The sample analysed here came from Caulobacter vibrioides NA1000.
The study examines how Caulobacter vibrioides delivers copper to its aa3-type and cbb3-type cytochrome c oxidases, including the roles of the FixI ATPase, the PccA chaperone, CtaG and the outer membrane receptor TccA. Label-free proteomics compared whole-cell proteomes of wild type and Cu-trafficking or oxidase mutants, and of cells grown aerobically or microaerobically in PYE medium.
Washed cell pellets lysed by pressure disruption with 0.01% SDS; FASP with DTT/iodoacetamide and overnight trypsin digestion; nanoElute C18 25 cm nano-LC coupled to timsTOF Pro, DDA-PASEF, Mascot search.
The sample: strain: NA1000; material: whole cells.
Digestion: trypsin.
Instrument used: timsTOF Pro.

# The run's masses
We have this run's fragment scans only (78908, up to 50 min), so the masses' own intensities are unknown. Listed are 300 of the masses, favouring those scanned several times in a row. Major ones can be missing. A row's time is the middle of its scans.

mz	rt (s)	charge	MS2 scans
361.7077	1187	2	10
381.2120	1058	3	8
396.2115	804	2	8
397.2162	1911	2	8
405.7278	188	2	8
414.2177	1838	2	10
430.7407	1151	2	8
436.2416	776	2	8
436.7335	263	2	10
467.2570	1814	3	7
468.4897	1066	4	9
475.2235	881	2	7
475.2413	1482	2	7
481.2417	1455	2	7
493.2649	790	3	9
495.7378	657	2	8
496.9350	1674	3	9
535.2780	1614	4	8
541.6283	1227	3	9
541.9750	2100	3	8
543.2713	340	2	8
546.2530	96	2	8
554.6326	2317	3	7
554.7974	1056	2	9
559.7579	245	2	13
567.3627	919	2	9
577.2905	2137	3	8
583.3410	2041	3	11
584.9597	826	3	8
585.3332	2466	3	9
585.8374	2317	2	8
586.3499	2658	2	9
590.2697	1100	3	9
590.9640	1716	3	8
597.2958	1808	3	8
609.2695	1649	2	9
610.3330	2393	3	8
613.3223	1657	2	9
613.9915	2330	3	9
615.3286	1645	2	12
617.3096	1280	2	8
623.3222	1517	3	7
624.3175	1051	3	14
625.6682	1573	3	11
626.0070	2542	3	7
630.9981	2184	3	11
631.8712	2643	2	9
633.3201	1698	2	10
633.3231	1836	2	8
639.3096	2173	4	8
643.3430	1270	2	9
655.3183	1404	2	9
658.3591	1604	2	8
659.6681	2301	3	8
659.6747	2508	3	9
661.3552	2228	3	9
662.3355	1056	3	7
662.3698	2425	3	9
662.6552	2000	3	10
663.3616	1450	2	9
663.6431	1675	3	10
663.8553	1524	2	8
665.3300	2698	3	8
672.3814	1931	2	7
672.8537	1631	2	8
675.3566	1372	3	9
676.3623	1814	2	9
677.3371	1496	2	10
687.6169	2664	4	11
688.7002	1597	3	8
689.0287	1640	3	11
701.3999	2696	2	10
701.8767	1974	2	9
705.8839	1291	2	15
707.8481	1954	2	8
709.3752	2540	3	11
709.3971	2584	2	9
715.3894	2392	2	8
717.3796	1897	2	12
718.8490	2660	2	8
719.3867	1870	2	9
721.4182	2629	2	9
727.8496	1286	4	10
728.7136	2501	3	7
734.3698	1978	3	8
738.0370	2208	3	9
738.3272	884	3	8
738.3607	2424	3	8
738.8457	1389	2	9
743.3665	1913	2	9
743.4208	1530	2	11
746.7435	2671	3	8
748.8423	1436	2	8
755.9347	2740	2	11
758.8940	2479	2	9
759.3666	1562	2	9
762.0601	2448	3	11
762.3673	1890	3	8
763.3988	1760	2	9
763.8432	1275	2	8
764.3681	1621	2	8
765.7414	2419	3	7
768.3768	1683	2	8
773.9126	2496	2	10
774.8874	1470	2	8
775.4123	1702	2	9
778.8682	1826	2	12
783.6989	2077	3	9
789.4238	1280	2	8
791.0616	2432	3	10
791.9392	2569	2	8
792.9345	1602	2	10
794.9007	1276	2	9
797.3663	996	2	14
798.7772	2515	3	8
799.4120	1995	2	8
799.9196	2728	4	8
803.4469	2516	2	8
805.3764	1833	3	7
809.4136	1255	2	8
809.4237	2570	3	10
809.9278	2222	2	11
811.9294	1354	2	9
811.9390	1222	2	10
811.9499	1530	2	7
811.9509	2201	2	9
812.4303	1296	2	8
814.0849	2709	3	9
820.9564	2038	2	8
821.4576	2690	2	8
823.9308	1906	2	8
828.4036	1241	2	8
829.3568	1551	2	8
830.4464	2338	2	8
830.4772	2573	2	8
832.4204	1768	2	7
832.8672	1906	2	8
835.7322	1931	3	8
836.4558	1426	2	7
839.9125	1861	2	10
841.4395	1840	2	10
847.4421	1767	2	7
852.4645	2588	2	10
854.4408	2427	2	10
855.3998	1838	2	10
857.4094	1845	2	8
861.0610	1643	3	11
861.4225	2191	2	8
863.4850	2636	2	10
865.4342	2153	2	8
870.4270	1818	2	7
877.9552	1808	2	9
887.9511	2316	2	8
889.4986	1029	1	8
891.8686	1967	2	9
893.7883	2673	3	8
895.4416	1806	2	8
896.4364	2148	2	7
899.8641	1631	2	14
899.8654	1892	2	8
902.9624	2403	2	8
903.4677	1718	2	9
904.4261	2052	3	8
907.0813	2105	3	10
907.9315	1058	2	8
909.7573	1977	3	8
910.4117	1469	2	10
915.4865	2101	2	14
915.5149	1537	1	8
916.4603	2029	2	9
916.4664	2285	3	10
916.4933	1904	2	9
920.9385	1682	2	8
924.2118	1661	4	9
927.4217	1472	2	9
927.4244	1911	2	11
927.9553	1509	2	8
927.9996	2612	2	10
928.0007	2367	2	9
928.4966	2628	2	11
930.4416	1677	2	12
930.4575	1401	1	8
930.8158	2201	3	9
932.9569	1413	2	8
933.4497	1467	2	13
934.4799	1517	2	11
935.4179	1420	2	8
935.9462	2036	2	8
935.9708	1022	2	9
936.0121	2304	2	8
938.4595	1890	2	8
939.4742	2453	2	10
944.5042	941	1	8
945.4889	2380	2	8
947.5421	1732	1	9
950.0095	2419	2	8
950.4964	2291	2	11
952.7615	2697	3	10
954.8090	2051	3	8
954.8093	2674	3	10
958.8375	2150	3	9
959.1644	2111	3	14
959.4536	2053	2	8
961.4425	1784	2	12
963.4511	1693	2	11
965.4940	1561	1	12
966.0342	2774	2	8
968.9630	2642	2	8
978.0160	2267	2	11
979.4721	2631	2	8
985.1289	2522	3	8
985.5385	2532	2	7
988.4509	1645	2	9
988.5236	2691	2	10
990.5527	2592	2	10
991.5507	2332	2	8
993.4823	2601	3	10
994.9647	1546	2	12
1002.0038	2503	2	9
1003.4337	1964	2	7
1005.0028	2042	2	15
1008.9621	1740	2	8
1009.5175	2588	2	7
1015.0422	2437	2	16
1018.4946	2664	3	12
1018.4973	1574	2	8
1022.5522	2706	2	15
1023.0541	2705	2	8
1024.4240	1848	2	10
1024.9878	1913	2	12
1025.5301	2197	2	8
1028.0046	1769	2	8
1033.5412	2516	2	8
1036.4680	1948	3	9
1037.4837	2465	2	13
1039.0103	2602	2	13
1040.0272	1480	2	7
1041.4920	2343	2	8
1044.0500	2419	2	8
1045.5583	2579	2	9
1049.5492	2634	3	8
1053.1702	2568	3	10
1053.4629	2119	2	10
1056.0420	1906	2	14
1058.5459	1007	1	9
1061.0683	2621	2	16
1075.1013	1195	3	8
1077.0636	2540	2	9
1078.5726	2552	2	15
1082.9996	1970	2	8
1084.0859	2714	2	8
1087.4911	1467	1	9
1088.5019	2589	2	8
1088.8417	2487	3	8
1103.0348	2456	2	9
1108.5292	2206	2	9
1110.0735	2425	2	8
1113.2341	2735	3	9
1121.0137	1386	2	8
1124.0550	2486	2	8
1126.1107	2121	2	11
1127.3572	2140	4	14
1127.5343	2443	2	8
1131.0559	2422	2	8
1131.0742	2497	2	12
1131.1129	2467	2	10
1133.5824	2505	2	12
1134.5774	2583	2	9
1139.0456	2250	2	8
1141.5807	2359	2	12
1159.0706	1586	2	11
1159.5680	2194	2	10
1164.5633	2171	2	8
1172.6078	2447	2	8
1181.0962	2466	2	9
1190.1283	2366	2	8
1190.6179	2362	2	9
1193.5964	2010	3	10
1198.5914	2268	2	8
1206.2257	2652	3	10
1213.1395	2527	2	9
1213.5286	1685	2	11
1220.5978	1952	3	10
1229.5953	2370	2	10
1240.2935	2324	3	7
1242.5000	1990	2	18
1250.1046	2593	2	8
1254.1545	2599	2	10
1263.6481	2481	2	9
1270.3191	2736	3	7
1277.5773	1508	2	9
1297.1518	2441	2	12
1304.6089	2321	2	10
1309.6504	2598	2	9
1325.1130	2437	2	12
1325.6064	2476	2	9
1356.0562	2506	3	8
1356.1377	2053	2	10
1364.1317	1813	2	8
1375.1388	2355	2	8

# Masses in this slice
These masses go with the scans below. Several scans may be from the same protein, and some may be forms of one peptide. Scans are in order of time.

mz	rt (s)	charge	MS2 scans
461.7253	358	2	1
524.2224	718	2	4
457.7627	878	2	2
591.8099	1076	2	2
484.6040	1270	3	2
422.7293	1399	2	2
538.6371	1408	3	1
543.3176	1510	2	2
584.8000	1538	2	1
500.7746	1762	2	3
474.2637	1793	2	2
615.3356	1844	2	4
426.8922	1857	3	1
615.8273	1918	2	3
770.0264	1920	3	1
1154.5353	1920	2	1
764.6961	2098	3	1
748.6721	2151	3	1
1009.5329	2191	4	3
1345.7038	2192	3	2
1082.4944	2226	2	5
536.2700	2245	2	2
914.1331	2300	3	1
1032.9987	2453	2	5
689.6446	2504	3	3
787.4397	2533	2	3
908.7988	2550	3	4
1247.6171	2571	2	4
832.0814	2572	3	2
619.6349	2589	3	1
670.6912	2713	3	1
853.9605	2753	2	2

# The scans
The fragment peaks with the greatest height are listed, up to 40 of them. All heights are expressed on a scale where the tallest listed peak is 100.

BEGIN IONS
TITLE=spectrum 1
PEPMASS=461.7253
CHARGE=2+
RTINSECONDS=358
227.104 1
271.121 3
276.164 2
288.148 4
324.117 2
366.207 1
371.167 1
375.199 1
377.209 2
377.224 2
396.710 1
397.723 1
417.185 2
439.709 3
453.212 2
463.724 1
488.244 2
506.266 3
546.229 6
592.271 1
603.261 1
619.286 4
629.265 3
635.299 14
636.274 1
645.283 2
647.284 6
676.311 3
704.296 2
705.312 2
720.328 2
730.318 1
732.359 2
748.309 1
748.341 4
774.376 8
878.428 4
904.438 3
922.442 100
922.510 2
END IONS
Interpretation: MREETTR
Assignment confidence: very high
Lower-ranked matches: none
Peak annotations: 276.164: y2, 377.209: y3, 506.266: y4, 635.299: y5, 288.148: b2, 417.185: b3, 546.229: b4, 647.284: b5, 748.341: b6, 488.244: y4-H2O, 774.376: y6-NH3, 271.121: b2-NH3, 629.265: b5-H2O, 730.318: b6-H2O, 619.286: a5, 720.328: a6, 453.212: parent-NH3++, 922.442: parent

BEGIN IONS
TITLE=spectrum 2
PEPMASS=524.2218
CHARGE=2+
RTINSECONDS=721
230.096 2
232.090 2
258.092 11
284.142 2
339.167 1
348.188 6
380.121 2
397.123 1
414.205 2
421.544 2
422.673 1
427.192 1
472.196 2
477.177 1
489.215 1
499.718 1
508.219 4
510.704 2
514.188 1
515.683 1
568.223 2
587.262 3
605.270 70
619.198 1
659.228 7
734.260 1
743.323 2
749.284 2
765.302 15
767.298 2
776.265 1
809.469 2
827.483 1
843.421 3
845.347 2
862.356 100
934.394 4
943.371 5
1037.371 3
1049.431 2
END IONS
Interpretation: NAPC(cam)PC(cam)GSGK
Assignment confidence: very high
Lower-ranked matches: none
Peak annotations: 348.188: y4, 508.219: y5, 605.270: y6, 765.302: y7, 862.356: y8, 587.262: y6-H2O, 422.673: y8-H2O++, 230.096: int(PC(cam)-CO), 258.092: int(PC(cam)), 659.228: int(PC(cam)PC(cam)GS)

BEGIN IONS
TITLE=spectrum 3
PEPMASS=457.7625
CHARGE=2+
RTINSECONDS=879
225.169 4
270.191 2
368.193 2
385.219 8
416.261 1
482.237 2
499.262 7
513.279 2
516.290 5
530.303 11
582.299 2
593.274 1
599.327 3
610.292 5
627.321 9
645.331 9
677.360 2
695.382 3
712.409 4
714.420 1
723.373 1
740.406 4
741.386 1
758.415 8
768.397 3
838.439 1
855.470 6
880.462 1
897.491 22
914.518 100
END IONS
Interpretation: RIDNQLR
Assignment confidence: very high
Lower-ranked matches: none
Peak annotations: 416.261: y3, 530.303: y4, 645.331: y5, 758.415: y6, 270.191: b2, 385.219: b3, 499.262: b4, 627.321: b5, 740.406: b6, 513.279: y4-NH3, 741.386: y6-NH3, 368.193: b3-NH3, 482.237: b4-NH3, 610.292: b5-NH3, 723.373: b6-NH3, 599.327: a5, 712.409: a6, 914.518: parent

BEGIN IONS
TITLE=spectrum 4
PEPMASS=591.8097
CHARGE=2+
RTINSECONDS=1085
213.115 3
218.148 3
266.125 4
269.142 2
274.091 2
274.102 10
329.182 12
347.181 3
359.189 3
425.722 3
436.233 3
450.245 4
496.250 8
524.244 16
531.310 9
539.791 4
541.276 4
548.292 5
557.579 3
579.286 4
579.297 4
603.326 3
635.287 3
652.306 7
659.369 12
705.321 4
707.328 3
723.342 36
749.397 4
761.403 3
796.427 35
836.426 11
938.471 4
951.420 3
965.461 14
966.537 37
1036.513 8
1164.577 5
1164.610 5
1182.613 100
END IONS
Interpretation: SEGLHQAIEAK
Assignment confidence: very high
Lower-ranked matches: none
Peak annotations: 218.148: y2, 531.310: y5, 659.369: y6, 796.427: y7, 966.537: y9, 548.292: y10++, 274.102: b3, 524.244: b5, 652.306: b6, 723.342: b7, 836.426: b8, 965.461: b9, 1036.513: b10, 329.182: y3-H2O, 635.287: b6-NH3, 705.321: b7-H2O, 496.250: a5, 1182.613: parent, 266.125: int(HQ), 450.245: int(LHQA)

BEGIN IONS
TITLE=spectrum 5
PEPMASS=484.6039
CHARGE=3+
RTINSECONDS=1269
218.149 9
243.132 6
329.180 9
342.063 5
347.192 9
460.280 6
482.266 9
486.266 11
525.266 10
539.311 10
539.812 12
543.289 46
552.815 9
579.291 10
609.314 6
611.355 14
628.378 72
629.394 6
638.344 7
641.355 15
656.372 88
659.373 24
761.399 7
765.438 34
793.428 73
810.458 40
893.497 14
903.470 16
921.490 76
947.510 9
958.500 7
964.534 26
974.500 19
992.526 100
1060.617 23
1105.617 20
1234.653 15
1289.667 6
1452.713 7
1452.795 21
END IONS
Compared with scan 4, this peptide measures about 269.19 Da heavier. The peaks in common include that scan's y2 and y6. Moved by the same mass: that scan's b3 to 543.289 (b5 here), b5 to 793.428 (b7 here), b6 to 921.490 (b8 here), b7 to 992.526 (b9 here), b8 to 1105.617 (b10 here).
Interpretation: RLSEGLHQAIEAK
Assignment confidence: very high
Lower-ranked matches: none
Peak annotations: 218.149: y2, 347.192: y3, 460.280: y4, 659.373: y6, 486.266: b4, 543.289: b5, 656.372: b6, 793.428: b7, 921.490: b8, 992.526: b9, 1105.617: b10, 1234.653: b11, 329.180: y3-H2O, 641.355: y6-H2O, 903.470: b8-H2O, 609.314: b11-NH3++, 628.378: a6, 765.438: a7, 893.497: a8, 964.534: a9, 243.132: int(IE)

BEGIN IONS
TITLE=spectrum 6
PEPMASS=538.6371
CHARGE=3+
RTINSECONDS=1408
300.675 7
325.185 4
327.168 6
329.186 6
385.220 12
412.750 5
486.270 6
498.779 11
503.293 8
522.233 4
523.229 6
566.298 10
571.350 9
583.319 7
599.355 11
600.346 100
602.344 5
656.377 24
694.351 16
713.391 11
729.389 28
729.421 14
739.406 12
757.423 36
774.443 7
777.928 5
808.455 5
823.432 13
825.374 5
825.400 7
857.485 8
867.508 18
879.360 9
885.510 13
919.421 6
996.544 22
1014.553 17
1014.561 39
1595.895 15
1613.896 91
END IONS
Interpretation: RIDTLGTKEPNITR
Assignment confidence: very high
Lower-ranked matches: none
Peak annotations: 503.293: y4, 600.346: y5, 300.675: y5++, 729.389: y6, 857.485: y7, 385.220: b3, 486.270: b4, 599.355: b5, 656.377: b6, 757.423: b7, 885.510: b8, 1014.561: b9, 583.319: y5-NH3, 739.406: b7-H2O, 867.508: b8-H2O, 996.544: b9-H2O, 498.779: b9-H2O++, 729.421: a7, 1613.896: parent, 325.185: int(PNI)

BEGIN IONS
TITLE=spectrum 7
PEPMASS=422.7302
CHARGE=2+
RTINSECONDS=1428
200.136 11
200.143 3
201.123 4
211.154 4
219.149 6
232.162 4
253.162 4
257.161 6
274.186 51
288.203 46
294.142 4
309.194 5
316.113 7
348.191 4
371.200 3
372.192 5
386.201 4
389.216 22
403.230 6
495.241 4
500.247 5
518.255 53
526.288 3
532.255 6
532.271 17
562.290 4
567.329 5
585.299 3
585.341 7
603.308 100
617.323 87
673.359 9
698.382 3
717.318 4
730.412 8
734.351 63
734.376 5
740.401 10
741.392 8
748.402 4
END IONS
Interpretation: NLVEDVR
Assignment confidence: very high
Lower-ranked matches: none
Peak annotations: 274.186: y2, 389.216: y3, 518.255: y4, 617.323: y5, 730.412: y6, 257.161: y2-NH3, 371.200: y3-H2O, 500.247: y4-H2O, 309.194: b3-H2O, 200.136: a2

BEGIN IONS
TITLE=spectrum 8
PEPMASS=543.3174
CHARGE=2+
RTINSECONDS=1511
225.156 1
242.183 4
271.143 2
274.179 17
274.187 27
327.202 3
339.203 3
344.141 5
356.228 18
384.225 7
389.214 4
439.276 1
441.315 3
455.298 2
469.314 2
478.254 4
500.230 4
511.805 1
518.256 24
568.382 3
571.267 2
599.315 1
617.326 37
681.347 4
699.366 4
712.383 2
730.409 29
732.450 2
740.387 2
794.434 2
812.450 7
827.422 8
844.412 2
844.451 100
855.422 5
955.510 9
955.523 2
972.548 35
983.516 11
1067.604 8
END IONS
Relative to scan 7, the neutral mass is about 241.17 Da heavier. The peaks in common include that scan's y2, y3, y4, y5 and y6.
Interpretation: LKNLVEDVR
Assignment confidence: very high
Lower-ranked matches: none
Peak annotations: 274.187: y2, 389.214: y3, 518.256: y4, 617.326: y5, 730.409: y6, 844.451: y7, 972.548: y8, 242.183: b2, 356.228: b3, 469.314: b4, 568.382: b5, 812.450: b7, 599.315: y5-H2O, 827.422: y7-NH3, 955.523: y8-NH3, 339.203: b3-NH3, 794.434: b7-H2O, 441.315: a4, 327.202: int(NLV), 455.298: int(KNLV)

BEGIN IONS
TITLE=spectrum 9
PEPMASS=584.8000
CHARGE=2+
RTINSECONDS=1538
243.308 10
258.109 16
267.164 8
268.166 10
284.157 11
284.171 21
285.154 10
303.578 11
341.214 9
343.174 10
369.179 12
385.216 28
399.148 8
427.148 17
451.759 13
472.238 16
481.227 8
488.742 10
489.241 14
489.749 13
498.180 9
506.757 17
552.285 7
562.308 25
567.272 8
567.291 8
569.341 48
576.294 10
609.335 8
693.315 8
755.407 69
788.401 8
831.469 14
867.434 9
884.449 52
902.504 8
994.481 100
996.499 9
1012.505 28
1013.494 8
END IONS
Interpretation: GVQEGEAITHK
Assignment confidence: very high
Lower-ranked matches: none
Peak annotations: 284.171: y2, 385.216: y3, 569.341: y5, 755.407: y7, 884.449: y8, 1012.505: y9, 506.757: y9++, 285.154: b3, 576.294: parent-NH3++, 258.109: int(QE)

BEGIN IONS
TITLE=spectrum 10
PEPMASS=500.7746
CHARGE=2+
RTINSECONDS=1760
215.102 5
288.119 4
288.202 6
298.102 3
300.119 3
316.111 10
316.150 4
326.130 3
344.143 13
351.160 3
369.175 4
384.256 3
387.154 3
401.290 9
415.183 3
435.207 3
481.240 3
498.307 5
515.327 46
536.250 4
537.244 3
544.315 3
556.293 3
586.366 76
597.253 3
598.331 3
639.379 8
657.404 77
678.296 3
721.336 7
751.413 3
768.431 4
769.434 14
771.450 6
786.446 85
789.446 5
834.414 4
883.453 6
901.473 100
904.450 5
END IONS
Interpretation: VDEAANLLR
Assignment confidence: very high
Lower-ranked matches: none
Peak annotations: 288.202: y2, 401.290: y3, 515.327: y4, 586.366: y5, 657.404: y6, 786.446: y7, 901.473: y8, 215.102: b2, 344.143: b3, 415.183: b4, 384.256: y3-NH3, 498.307: y4-NH3, 768.431: y7-H2O, 883.453: y8-H2O, 326.130: b3-H2O, 316.150: a3, 298.102: int(DEA-H2O), 316.111: int(DEA), 387.154: int(DEAA)

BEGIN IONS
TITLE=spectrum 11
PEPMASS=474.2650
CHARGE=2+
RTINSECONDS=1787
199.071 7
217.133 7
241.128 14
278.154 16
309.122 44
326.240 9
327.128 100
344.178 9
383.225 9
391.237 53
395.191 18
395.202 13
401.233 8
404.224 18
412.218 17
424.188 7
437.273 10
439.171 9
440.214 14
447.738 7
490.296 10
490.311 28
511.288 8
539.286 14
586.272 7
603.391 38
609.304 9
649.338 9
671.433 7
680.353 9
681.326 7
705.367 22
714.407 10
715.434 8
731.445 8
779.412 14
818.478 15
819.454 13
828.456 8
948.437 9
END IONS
Interpretation: ESQLVIMK
Assignment confidence: very high
Lower-ranked matches: none
Peak annotations: 278.154: y2, 391.237: y3, 490.311: y4, 603.391: y5, 731.445: y6, 818.478: y7, 401.233: y7-NH3++, 199.071: b2-H2O, 327.128: b3-H2O, 440.214: b4-H2O, 539.286: b5-H2O

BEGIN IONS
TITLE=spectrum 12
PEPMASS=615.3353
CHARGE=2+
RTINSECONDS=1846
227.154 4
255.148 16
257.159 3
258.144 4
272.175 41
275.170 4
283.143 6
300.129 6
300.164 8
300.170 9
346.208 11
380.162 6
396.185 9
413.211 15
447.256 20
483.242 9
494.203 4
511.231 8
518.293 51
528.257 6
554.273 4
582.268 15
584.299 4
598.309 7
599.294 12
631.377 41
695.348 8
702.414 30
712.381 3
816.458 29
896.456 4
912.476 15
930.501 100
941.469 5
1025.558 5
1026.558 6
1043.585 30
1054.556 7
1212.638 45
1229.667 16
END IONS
Interpretation: WLNNAIATAQK
Assignment confidence: very high
Lower-ranked matches: none
Peak annotations: 275.170: y2, 346.208: y3, 447.256: y4, 518.293: y5, 631.377: y6, 702.414: y7, 816.458: y8, 930.501: y9, 1043.585: y10, 300.170: b2, 528.257: b4, 599.294: b5, 712.381: b6, 257.159: y2-H2O, 258.144: y2-NH3, 1026.558: y10-NH3, 511.231: b4-NH3, 582.268: b5-NH3, 695.348: b6-NH3, 272.175: a2, 1229.667: parent, 300.129: int(NNA), 413.211: int(LNNA)

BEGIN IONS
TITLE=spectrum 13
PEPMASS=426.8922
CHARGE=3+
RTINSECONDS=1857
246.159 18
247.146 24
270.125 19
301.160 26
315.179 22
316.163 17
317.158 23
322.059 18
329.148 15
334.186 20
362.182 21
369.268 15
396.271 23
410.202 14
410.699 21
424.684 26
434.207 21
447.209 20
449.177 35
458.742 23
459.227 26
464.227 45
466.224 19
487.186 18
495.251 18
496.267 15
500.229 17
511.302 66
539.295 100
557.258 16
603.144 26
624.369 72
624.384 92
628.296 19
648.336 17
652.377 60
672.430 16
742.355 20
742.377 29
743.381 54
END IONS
Interpretation: DGRPLLYMSAR
Assignment confidence: high
Lower-ranked matches: none
Peak annotations: 246.159: y2, 464.227: y4, 539.295: b5, 652.377: b6, 315.179: y3-H2O, 316.163: y3-NH3, 447.209: y4-NH3, 362.182: y6-NH3++, 301.160: a3, 511.302: a5, 624.384: a6

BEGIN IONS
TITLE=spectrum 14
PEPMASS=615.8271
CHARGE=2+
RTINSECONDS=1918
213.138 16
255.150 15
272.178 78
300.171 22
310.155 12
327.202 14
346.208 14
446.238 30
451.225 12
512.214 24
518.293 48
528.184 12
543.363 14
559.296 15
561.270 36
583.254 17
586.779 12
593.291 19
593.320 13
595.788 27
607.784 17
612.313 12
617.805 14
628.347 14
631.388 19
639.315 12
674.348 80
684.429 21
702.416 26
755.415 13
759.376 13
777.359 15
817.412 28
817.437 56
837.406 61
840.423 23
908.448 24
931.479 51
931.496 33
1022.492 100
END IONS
Relative to scan 12, the neutral mass is about 0.98 Da heavier. Recurring here: scan 12's b2, y3, y5, y6 and y7. Shifted by that mass: that scan's y8 to 817.437, y9 to 931.479.
Interpretation: WLNN(deam)AIATAQK
Assignment confidence: high
Lower-ranked matches: none
Peak annotations: 346.208: y3, 518.293: y5, 631.388: y6, 702.416: y7, 817.437: y8, 931.479: y9, 300.171: b2, 512.214: b4-NH3, 583.254: b5-NH3, 272.178: a2

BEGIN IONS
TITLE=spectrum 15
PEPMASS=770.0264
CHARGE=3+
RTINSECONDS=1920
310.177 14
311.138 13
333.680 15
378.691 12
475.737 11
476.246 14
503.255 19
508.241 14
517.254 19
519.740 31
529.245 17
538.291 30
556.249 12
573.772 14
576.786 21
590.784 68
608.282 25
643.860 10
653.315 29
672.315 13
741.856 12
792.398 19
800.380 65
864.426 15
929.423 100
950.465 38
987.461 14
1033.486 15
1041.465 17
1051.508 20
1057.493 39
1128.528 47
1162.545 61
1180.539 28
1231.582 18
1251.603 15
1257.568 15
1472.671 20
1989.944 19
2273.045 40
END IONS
Interpretation: KLSGM(ox)TGTASTEAQEFDDIYK
Assignment confidence: very high
Lower-ranked matches: none
Peak annotations: 310.177: y2, 538.291: y4, 653.315: y5, 800.380: y6, 929.423: y7, 1057.493: y8, 529.245: y8++, 1128.528: y9, 1257.568: y10, 792.398: b8, 950.465: b10, 475.737: b10++, 1051.508: b11, 1180.539: b12, 590.784: b12++, 1251.603: b13, 556.249: y9-NH3++, 1033.486: b11-H2O, 517.254: b11-H2O++, 1162.545: b12-H2O

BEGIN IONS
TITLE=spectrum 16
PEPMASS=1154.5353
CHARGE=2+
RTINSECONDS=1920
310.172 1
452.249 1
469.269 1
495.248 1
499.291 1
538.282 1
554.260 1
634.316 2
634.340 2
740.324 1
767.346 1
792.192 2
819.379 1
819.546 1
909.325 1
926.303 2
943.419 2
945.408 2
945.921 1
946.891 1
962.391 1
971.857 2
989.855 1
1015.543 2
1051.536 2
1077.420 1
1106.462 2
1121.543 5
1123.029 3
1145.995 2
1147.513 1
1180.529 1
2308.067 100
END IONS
The same neutral mass as scan 15, at another charge and at about the same time. Shared peaks include that scan's b12, y2 and y4.
Interpretation: KLSGM(ox)TGTASTEAQEFDDIYK
Assignment confidence: high
Lower-ranked matches: none
Peak annotations: 310.172: y2, 538.282: y4, 634.316: b6, 1180.529: b12, 469.269: b5-CH4SO, 819.379: b16-H2O++, 1145.995: parent-NH3++

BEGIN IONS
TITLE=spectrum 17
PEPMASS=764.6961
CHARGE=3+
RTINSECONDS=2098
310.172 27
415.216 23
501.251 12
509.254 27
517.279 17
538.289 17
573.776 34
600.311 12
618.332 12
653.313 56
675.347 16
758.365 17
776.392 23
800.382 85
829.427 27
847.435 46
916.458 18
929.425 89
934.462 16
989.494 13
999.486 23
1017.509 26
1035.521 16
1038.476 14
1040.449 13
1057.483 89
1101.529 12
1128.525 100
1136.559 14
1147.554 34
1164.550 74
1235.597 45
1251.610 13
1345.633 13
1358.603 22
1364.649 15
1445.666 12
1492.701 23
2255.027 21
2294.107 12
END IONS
Compared with scan 16, this peptide measures about 15.99 Da lighter. The peaks in common include scan 16's y2 and y4. Moved by the same mass: that scan's b6 to 618.332, b12 to 1164.550.
Interpretation: KLSGMTGTASTEAQEFDDIYK
Assignment confidence: very high
Lower-ranked matches: none
Peak annotations: 310.172: y2, 538.289: y4, 653.313: y5, 800.382: y6, 929.425: y7, 1057.483: y8, 1128.525: y9, 1358.603: y11, 1445.666: y12, 517.279: b5, 618.332: b6, 675.347: b7, 776.392: b8, 847.435: b9, 934.462: b10, 1035.521: b11, 1164.550: b12, 1235.597: b13, 1492.701: b15, 1040.449: y8-NH3, 600.311: b6-H2O, 829.427: b9-H2O, 415.216: b9-H2O++, 916.458: b10-H2O, 1017.509: b11-H2O, 509.254: b11-H2O++, 573.776: b12-H2O++, 1345.633: b14-H2O, 1136.559: a12

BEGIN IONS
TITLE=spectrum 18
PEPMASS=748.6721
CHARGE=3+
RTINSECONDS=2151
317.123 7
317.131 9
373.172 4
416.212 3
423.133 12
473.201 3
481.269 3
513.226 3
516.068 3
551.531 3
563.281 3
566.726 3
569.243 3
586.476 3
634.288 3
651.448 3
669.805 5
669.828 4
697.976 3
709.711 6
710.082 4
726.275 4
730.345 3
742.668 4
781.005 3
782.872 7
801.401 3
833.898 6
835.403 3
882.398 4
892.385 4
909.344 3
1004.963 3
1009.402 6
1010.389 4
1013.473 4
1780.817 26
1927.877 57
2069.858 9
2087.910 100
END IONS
Interpretation: GVC(cam)FDTGGISIKPADGM(ox)EDMK
Assignment confidence: low
Lower-ranked matches: GVC(cam)FDTGGISIKPADGMEDM(ox)K, very low
The peaks do not settle the modification site.
Peak annotations, taking the likeliest candidate: 726.275: y6, 1009.402: y9, 569.243: y10++, 782.872: y15++, 1780.817: y17, 1927.877: y18, 2087.910: y19, 317.131: b3, 882.398: y17-NH3++, 2069.858: y19-H2O, 742.668: parent-H2O+++, 423.133: int(C(cam)FD)

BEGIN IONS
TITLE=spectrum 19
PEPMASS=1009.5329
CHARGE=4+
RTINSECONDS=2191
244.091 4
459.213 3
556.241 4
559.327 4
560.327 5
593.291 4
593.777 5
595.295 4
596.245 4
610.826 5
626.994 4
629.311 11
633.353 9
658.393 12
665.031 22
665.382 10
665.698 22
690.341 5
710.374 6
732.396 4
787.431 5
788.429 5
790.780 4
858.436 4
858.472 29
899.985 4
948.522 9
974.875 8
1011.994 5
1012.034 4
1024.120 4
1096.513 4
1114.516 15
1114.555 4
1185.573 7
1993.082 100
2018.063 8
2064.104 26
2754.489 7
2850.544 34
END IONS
Interpretation: AVEVETVEQEAPPPAPVVEAPPPAPAPVAETKPAEPQAPK
Assignment confidence: low
Lower-ranked matches: none
Peak annotations: 899.985: y18++, 948.522: y19++, 1993.082: y20, 665.031: y20+++, 2064.104: y21, 2850.544: y29, 629.311: b6, 1114.516: b10, 1185.573: b11, 710.374: b7-H2O, 1096.513: b10-H2O, 2018.063: parent++, 559.327: int(PPPAPV)

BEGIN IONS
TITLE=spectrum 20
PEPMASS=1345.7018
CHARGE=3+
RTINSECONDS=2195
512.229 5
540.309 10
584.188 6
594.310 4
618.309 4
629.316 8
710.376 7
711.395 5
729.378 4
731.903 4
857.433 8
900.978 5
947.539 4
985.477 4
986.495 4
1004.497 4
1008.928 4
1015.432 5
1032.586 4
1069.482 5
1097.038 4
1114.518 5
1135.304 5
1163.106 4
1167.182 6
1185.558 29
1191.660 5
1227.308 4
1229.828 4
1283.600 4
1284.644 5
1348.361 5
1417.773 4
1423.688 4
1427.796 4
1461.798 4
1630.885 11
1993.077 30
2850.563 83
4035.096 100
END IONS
Interpretation: AVEVETVEQEAPPPAPVVEAPPPAPAPVAETKPAEPQAPK
Assignment confidence: low
Lower-ranked matches: none
Peak annotations: 540.309: y5, 731.903: y14++, 1630.885: y16, 1993.077: y20, 2850.563: y29, 629.316: b6, 857.433: b8, 985.477: b9, 1114.518: b10, 1185.558: b11, 947.539: y9-H2O, 710.376: b7-H2O, 4035.096: parent

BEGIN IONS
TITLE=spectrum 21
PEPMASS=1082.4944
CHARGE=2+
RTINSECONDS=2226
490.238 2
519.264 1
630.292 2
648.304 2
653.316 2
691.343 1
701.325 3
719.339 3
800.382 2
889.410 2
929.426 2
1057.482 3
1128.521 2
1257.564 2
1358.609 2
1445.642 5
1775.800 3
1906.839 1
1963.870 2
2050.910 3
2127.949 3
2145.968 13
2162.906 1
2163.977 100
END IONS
Against scan 17, the neutral mass is about 128.09 Da lighter. Shared peaks include that scan's y5, y6, y7, y8, y9, y11 and y12. Moved by the same mass: that scan's b6 to 490.238 (b5 here), b8 to 648.304 (b7 here), b9 to 719.339 (b8 here).
Interpretation: LSGMTGTASTEAQEFDDIYK
Assignment confidence: very high
Lower-ranked matches: none
Peak annotations: 653.316: y5, 800.382: y6, 929.426: y7, 1057.482: y8, 1128.521: y9, 1257.564: y10, 1358.609: y11, 1445.642: y12, 1775.800: y16, 1906.839: y17, 1963.870: y18, 2050.910: y19, 490.238: b5, 648.304: b7, 719.339: b8, 630.292: b7-H2O, 701.325: b8-H2O, 889.410: b10-H2O, 691.343: a8, 2163.977: parent

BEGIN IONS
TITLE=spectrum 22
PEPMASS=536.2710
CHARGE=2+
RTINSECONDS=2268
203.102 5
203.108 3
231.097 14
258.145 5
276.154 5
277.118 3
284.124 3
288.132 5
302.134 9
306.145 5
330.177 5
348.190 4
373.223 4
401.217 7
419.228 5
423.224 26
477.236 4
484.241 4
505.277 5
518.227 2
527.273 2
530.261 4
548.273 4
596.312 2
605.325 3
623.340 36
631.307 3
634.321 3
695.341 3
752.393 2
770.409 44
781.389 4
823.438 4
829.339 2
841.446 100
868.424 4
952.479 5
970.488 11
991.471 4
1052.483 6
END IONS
Interpretation: TEAFSLFEK
Assignment confidence: very high
Lower-ranked matches: none
Peak annotations: 276.154: y2, 423.224: y3, 623.340: y5, 770.409: y6, 841.446: y7, 970.488: y8, 231.097: b2, 302.134: b3, 258.145: y2-H2O, 605.325: y5-H2O, 752.393: y6-H2O, 823.438: y7-H2O, 952.479: y8-H2O, 477.236: y8-NH3++, 284.124: b3-H2O, 518.227: b5-H2O, 631.307: b6-H2O, 203.102: a2, 277.118: int(FE), 288.132: int(AFS-H2O), 306.145: int(AFS), 348.190: int(FSL), 419.228: int(AFSL)

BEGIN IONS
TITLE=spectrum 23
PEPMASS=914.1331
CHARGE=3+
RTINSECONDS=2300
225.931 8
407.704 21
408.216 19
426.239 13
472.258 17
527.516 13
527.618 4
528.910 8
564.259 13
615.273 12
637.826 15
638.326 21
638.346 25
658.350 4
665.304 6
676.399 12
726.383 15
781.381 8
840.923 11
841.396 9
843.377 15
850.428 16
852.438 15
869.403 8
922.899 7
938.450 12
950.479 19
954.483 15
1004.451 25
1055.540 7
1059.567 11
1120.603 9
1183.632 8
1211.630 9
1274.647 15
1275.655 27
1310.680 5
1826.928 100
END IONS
Interpretation: FHEQEAVIVADAGVPGAVTIATNM(ox)AGR
Assignment confidence: low
Lower-ranked matches: none
Peak annotations: 564.259: y5, 665.304: y6, 950.479: y9, 1120.603: y11, 1274.647: y13, 637.826: y13++, 841.396: b7, 954.483: b8, 638.326: y13++ 13C

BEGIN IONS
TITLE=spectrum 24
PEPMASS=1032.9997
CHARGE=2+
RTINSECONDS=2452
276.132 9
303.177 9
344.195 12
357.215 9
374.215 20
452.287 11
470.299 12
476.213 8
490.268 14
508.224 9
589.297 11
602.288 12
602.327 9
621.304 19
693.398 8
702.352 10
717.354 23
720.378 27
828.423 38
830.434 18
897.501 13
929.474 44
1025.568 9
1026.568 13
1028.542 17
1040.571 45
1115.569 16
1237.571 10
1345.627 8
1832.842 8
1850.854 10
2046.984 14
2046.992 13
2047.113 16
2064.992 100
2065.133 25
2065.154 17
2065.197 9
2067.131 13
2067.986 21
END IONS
Interpretation: LTFQMVDDSVTPEDIAAGR
Assignment confidence: very high
Lower-ranked matches: none
Peak annotations: 303.177: y3, 374.215: y4, 602.327: y6, 828.423: y8, 929.474: y9, 1028.542: y10, 1115.569: y11, 1345.627: y13, 1850.854: y17, 490.268: b4, 621.304: b5, 720.378: b6, 1237.571: b11, 1832.842: y17-H2O, 344.195: b3-H2O, 2064.992: parent, 508.224: int(TFQM)

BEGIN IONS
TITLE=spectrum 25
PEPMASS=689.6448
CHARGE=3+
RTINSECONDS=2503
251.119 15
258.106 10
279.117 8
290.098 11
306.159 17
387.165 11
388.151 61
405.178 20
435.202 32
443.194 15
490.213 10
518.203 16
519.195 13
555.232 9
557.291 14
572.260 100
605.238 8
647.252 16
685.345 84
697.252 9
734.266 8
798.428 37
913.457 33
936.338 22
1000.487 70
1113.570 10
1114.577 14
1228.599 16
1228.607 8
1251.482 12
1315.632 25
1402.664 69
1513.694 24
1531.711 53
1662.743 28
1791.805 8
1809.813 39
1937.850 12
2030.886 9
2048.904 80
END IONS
Interpretation: QEFMESSDLSDIIHEMR
Assignment confidence: very high
Lower-ranked matches: none
Peak annotations: 306.159: y2, 435.202: y3, 572.260: y4, 685.345: y5, 798.428: y6, 913.457: y7, 1000.487: y8, 1113.570: y9, 557.291: y9++, 1228.599: y10, 1315.632: y11, 1402.664: y12, 1531.711: y13, 1662.743: y14, 1809.813: y15, 258.106: b2, 405.178: b3, 555.232: y4-NH3, 1513.694: y13-H2O, 1791.805: y15-H2O, 387.165: b3-H2O, 388.151: b3-NH3, 518.203: b4-H2O, 519.195: b4-NH3, 647.252: b5-H2O, 936.338: b8-H2O, 1251.482: b11-H2O, 251.119: int(FM-CO), 279.117: int(FM), 290.098: int(SSD), 1114.577: y9 13C

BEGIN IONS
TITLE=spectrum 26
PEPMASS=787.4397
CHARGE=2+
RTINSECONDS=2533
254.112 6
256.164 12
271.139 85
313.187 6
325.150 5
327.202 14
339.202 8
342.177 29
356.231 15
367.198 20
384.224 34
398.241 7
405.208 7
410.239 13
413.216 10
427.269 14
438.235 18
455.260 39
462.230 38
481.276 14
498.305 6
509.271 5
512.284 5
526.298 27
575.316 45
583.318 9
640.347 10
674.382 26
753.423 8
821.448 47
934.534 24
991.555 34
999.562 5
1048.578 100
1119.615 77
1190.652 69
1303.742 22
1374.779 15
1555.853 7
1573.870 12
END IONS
Interpretation: AQALAAGGLFVLGTER
Assignment confidence: very high
Lower-ranked matches: none
Peak annotations: 405.208: y3, 462.230: y4, 575.316: y5, 674.382: y6, 821.448: y7, 934.534: y8, 991.555: y9, 1048.578: y10, 1119.615: y11, 1190.652: y12, 1303.742: y13, 1374.779: y14, 271.139: b3, 384.224: b4, 455.260: b5, 526.298: b6, 583.318: b7, 640.347: b8, 753.423: b9, 999.562: b11, 254.112: b3-NH3, 367.198: b4-NH3, 438.235: b5-NH3, 509.271: b6-NH3, 356.231: a4, 427.269: a5, 498.305: a6, 1573.870: parent, 256.164: int(ALA), 313.187: int(QAL), 327.202: int(ALAA)

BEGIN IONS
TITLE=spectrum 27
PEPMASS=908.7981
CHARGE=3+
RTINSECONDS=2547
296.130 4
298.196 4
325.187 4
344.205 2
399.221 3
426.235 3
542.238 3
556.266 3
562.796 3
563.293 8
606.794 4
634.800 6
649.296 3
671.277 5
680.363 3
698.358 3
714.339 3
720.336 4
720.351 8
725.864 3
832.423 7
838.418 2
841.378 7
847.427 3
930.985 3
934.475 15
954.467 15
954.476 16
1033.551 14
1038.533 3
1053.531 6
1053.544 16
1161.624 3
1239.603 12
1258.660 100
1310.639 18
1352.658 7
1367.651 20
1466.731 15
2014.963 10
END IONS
Interpretation: FHEQEAVIVADAGVPGAVTIATNMAGR
Assignment confidence: very high
Lower-ranked matches: none
Peak annotations: 649.296: y6, 720.351: y7, 934.475: y9, 1033.551: y10, 1161.624: y12, 1258.660: y13, 542.238: b4, 671.277: b5, 841.378: b7, 954.467: b8, 1053.531: b9, 562.796: b10++, 1239.603: b11, 1310.639: b12, 1367.651: b13, 1466.731: b14, 1038.533: b21++, 325.187: int(AGVP), 426.235: int(PGAVT)

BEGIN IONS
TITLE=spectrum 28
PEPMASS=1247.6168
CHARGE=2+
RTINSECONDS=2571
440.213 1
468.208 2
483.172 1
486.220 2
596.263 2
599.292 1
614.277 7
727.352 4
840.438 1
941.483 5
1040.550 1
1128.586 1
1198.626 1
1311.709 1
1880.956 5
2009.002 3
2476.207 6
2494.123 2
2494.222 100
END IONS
Interpretation: EGADIQPENQTLASVTIQNYFR
Assignment confidence: high
Lower-ranked matches: none
Peak annotations: 599.292: y4, 727.352: y5, 840.438: y6, 941.483: y7, 1040.550: y8, 1198.626: y10, 1311.709: y11, 1880.956: y16, 2009.002: y17, 486.220: b5, 614.277: b6, 468.208: b5-H2O, 596.263: b6-H2O, 2494.222: parent

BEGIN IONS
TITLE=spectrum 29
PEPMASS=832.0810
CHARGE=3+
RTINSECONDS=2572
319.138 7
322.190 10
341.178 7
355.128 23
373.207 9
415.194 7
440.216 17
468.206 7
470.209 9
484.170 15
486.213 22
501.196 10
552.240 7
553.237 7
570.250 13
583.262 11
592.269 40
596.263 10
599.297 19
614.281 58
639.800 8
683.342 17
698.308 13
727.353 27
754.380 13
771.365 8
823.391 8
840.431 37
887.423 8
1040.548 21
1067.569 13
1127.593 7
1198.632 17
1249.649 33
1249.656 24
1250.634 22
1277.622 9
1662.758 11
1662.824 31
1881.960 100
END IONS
Same neutral mass as scan 28, at another charge and at about the same time. Recurring here: scan 28's b5, b6, y4, y5, y6, y8 and y10.
Interpretation: EGADIQPENQTLASVTIQNYFR
Assignment confidence: high
Lower-ranked matches: none
Peak annotations: 322.190: y2, 599.297: y4, 727.353: y5, 840.431: y6, 1040.548: y8, 1127.593: y9, 1198.632: y10, 486.213: b5, 614.281: b6, 355.128: b4-H2O, 468.206: b5-H2O, 596.263: b6-H2O, 373.207: int(TLAS), 683.342: int(PENQTL)

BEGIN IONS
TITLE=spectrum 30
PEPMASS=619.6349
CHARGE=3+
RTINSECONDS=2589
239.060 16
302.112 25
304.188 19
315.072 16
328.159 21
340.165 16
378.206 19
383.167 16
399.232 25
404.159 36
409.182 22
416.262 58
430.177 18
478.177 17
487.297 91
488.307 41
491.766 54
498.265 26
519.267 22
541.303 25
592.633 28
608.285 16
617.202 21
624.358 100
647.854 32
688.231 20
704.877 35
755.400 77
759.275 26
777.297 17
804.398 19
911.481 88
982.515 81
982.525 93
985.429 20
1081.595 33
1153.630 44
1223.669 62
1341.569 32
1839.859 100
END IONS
Interpretation: WDM(ox)GGAAAVAGVMHALAGR
Assignment confidence: very high
Lower-ranked matches: none
Peak annotations: 416.262: y4, 487.297: y5, 624.358: y6, 755.400: y7, 378.206: y7++, 911.481: y9, 982.525: y10, 491.766: y10++, 1081.595: y11, 541.303: y11++, 1223.669: y13, 647.854: y14++, 704.877: y16++, 519.267: y17+++, 302.112: b2, 399.232: y4-NH3, 985.429: b11-H2O

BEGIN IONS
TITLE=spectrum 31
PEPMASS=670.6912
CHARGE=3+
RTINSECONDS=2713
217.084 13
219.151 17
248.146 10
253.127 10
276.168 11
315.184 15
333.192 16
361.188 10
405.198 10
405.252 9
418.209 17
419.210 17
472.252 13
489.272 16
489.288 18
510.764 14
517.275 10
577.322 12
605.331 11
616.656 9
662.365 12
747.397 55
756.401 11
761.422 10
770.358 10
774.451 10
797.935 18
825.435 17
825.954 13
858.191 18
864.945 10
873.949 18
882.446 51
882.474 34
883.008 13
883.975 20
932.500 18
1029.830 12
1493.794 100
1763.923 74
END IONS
Interpretation: FVNGVPWAHLDIASVAWK
Assignment confidence: high
Lower-ranked matches: none
Peak annotations: 333.192: y2, 774.451: y7, 1493.794: y13, 747.397: y13++, 825.435: y15++, 1763.923: y16, 882.474: y16++, 361.188: b3, 418.209: b4, 517.275: b5, 315.184: y2-H2O, 873.949: y16-NH3++, 219.151: a2

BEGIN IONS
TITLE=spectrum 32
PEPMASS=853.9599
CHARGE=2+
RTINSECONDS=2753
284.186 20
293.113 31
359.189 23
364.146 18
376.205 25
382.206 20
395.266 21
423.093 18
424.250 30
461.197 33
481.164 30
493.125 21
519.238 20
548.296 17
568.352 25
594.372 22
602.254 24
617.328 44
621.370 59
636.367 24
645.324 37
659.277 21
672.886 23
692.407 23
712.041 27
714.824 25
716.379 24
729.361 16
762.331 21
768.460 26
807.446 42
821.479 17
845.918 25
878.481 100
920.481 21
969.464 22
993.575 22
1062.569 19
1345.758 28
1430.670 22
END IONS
Interpretation: AYEPLAALADAIVFSR
Assignment confidence: high
Lower-ranked matches: none
Peak annotations: 621.370: y5, 692.407: y6, 807.446: y7, 878.481: y8, 364.146: b3, 461.197: b4, 645.324: b6, 617.328: a6

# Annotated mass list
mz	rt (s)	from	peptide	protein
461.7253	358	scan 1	MREETTR	trmD
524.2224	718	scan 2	NAPC(cam)PC(cam)GSGK	secA
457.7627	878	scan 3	RIDNQLR	secA
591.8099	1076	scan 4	SEGLHQAIEAK	secA
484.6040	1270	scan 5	RLSEGLHQAIEAK	secA
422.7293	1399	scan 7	NLVEDVR	secD
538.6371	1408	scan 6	RIDTLGTKEPNITR	secD
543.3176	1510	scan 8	LKNLVEDVR	secD
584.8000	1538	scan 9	GVQEGEAITHK	secA
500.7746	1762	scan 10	VDEAANLLR	secD
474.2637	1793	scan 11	ESQLVIMK	pepA
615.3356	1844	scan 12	WLNNAIATAQK	secA
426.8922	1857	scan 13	DGRPLLYMSAR	trmD
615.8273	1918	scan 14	WLNN(deam)AIATAQK	secA
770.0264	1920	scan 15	KLSGM(ox)TGTASTEAQEFDDIYK	secA
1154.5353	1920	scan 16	KLSGM(ox)TGTASTEAQEFDDIYK	secA
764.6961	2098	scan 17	KLSGMTGTASTEAQEFDDIYK	secA
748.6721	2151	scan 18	GVC(cam)FDTGGISIKPADGM(ox)EDMK (site uncertain)	pepA
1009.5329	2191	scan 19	AVEVETVEQEAPPPAPVVEAPPPAPAPVAETKPAEPQAPK (uncertain)	Uncharacterized protein (A0A0H3IA83), if the peptide is right
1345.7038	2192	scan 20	AVEVETVEQEAPPPAPVVEAPPPAPAPVAETKPAEPQAPK (uncertain)	Uncharacterized protein (A0A0H3IA83), if the peptide is right
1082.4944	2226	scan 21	LSGMTGTASTEAQEFDDIYK	secA
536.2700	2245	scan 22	TEAFSLFEK	secA
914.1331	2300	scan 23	FHEQEAVIVADAGVPGAVTIATNM(ox)AGR (uncertain)	secA, if the peptide is right
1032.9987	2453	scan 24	LTFQMVDDSVTPEDIAAGR	secD
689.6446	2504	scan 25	QEFMESSDLSDIIHEMR	secA
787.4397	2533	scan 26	AQALAAGGLFVLGTER	secA
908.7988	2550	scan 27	FHEQEAVIVADAGVPGAVTIATNMAGR	secA
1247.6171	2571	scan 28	EGADIQPENQTLASVTIQNYFR	secA
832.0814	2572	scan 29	EGADIQPENQTLASVTIQNYFR	secA
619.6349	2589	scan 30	WDM(ox)GGAAAVAGVMHALAGR	pepA
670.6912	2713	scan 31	FVNGVPWAHLDIASVAWK	pepA
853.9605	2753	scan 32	AYEPLAALADAIVFSR	pepA

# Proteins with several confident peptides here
- Scans 1 and 13: 2 peptides of tRNA (guanine-N(1)-)-methyltransferase (trmD, Q9ABM9). These scans cover residues 80-90 and 211-217 of its 245 residues.
- Scans 2, 3, 4, 5, 9, 12, 14, 15, 16, 17, 21, 22, 25, 26, 27, 28 and 29: 13 peptides of Protein translocase subunit SecA (secA, B8H392). These scans cover residues 338-372, 376-396, 483-509, 558-573, 578-584, 623-644, 676-692, 816-824 and 903-912 of its 923 residues. Scan 23 may belong here too.
- Scans 6, 7, 8, 10 and 24: 5 peptides of Protein translocase subunit SecD (secD, A0A0H3C9Q4). These scans cover residues 71-79, 109-117, 170-183 and 212-230 of its 532 residues.
- Scans 11, 18, 30, 31 and 32: 5 peptides of Probable cytosol aminopeptidase (pepA, Q9A7M9). These scans cover residues 164-179, 234-241, 259-298 and 446-463 of its 493 residues.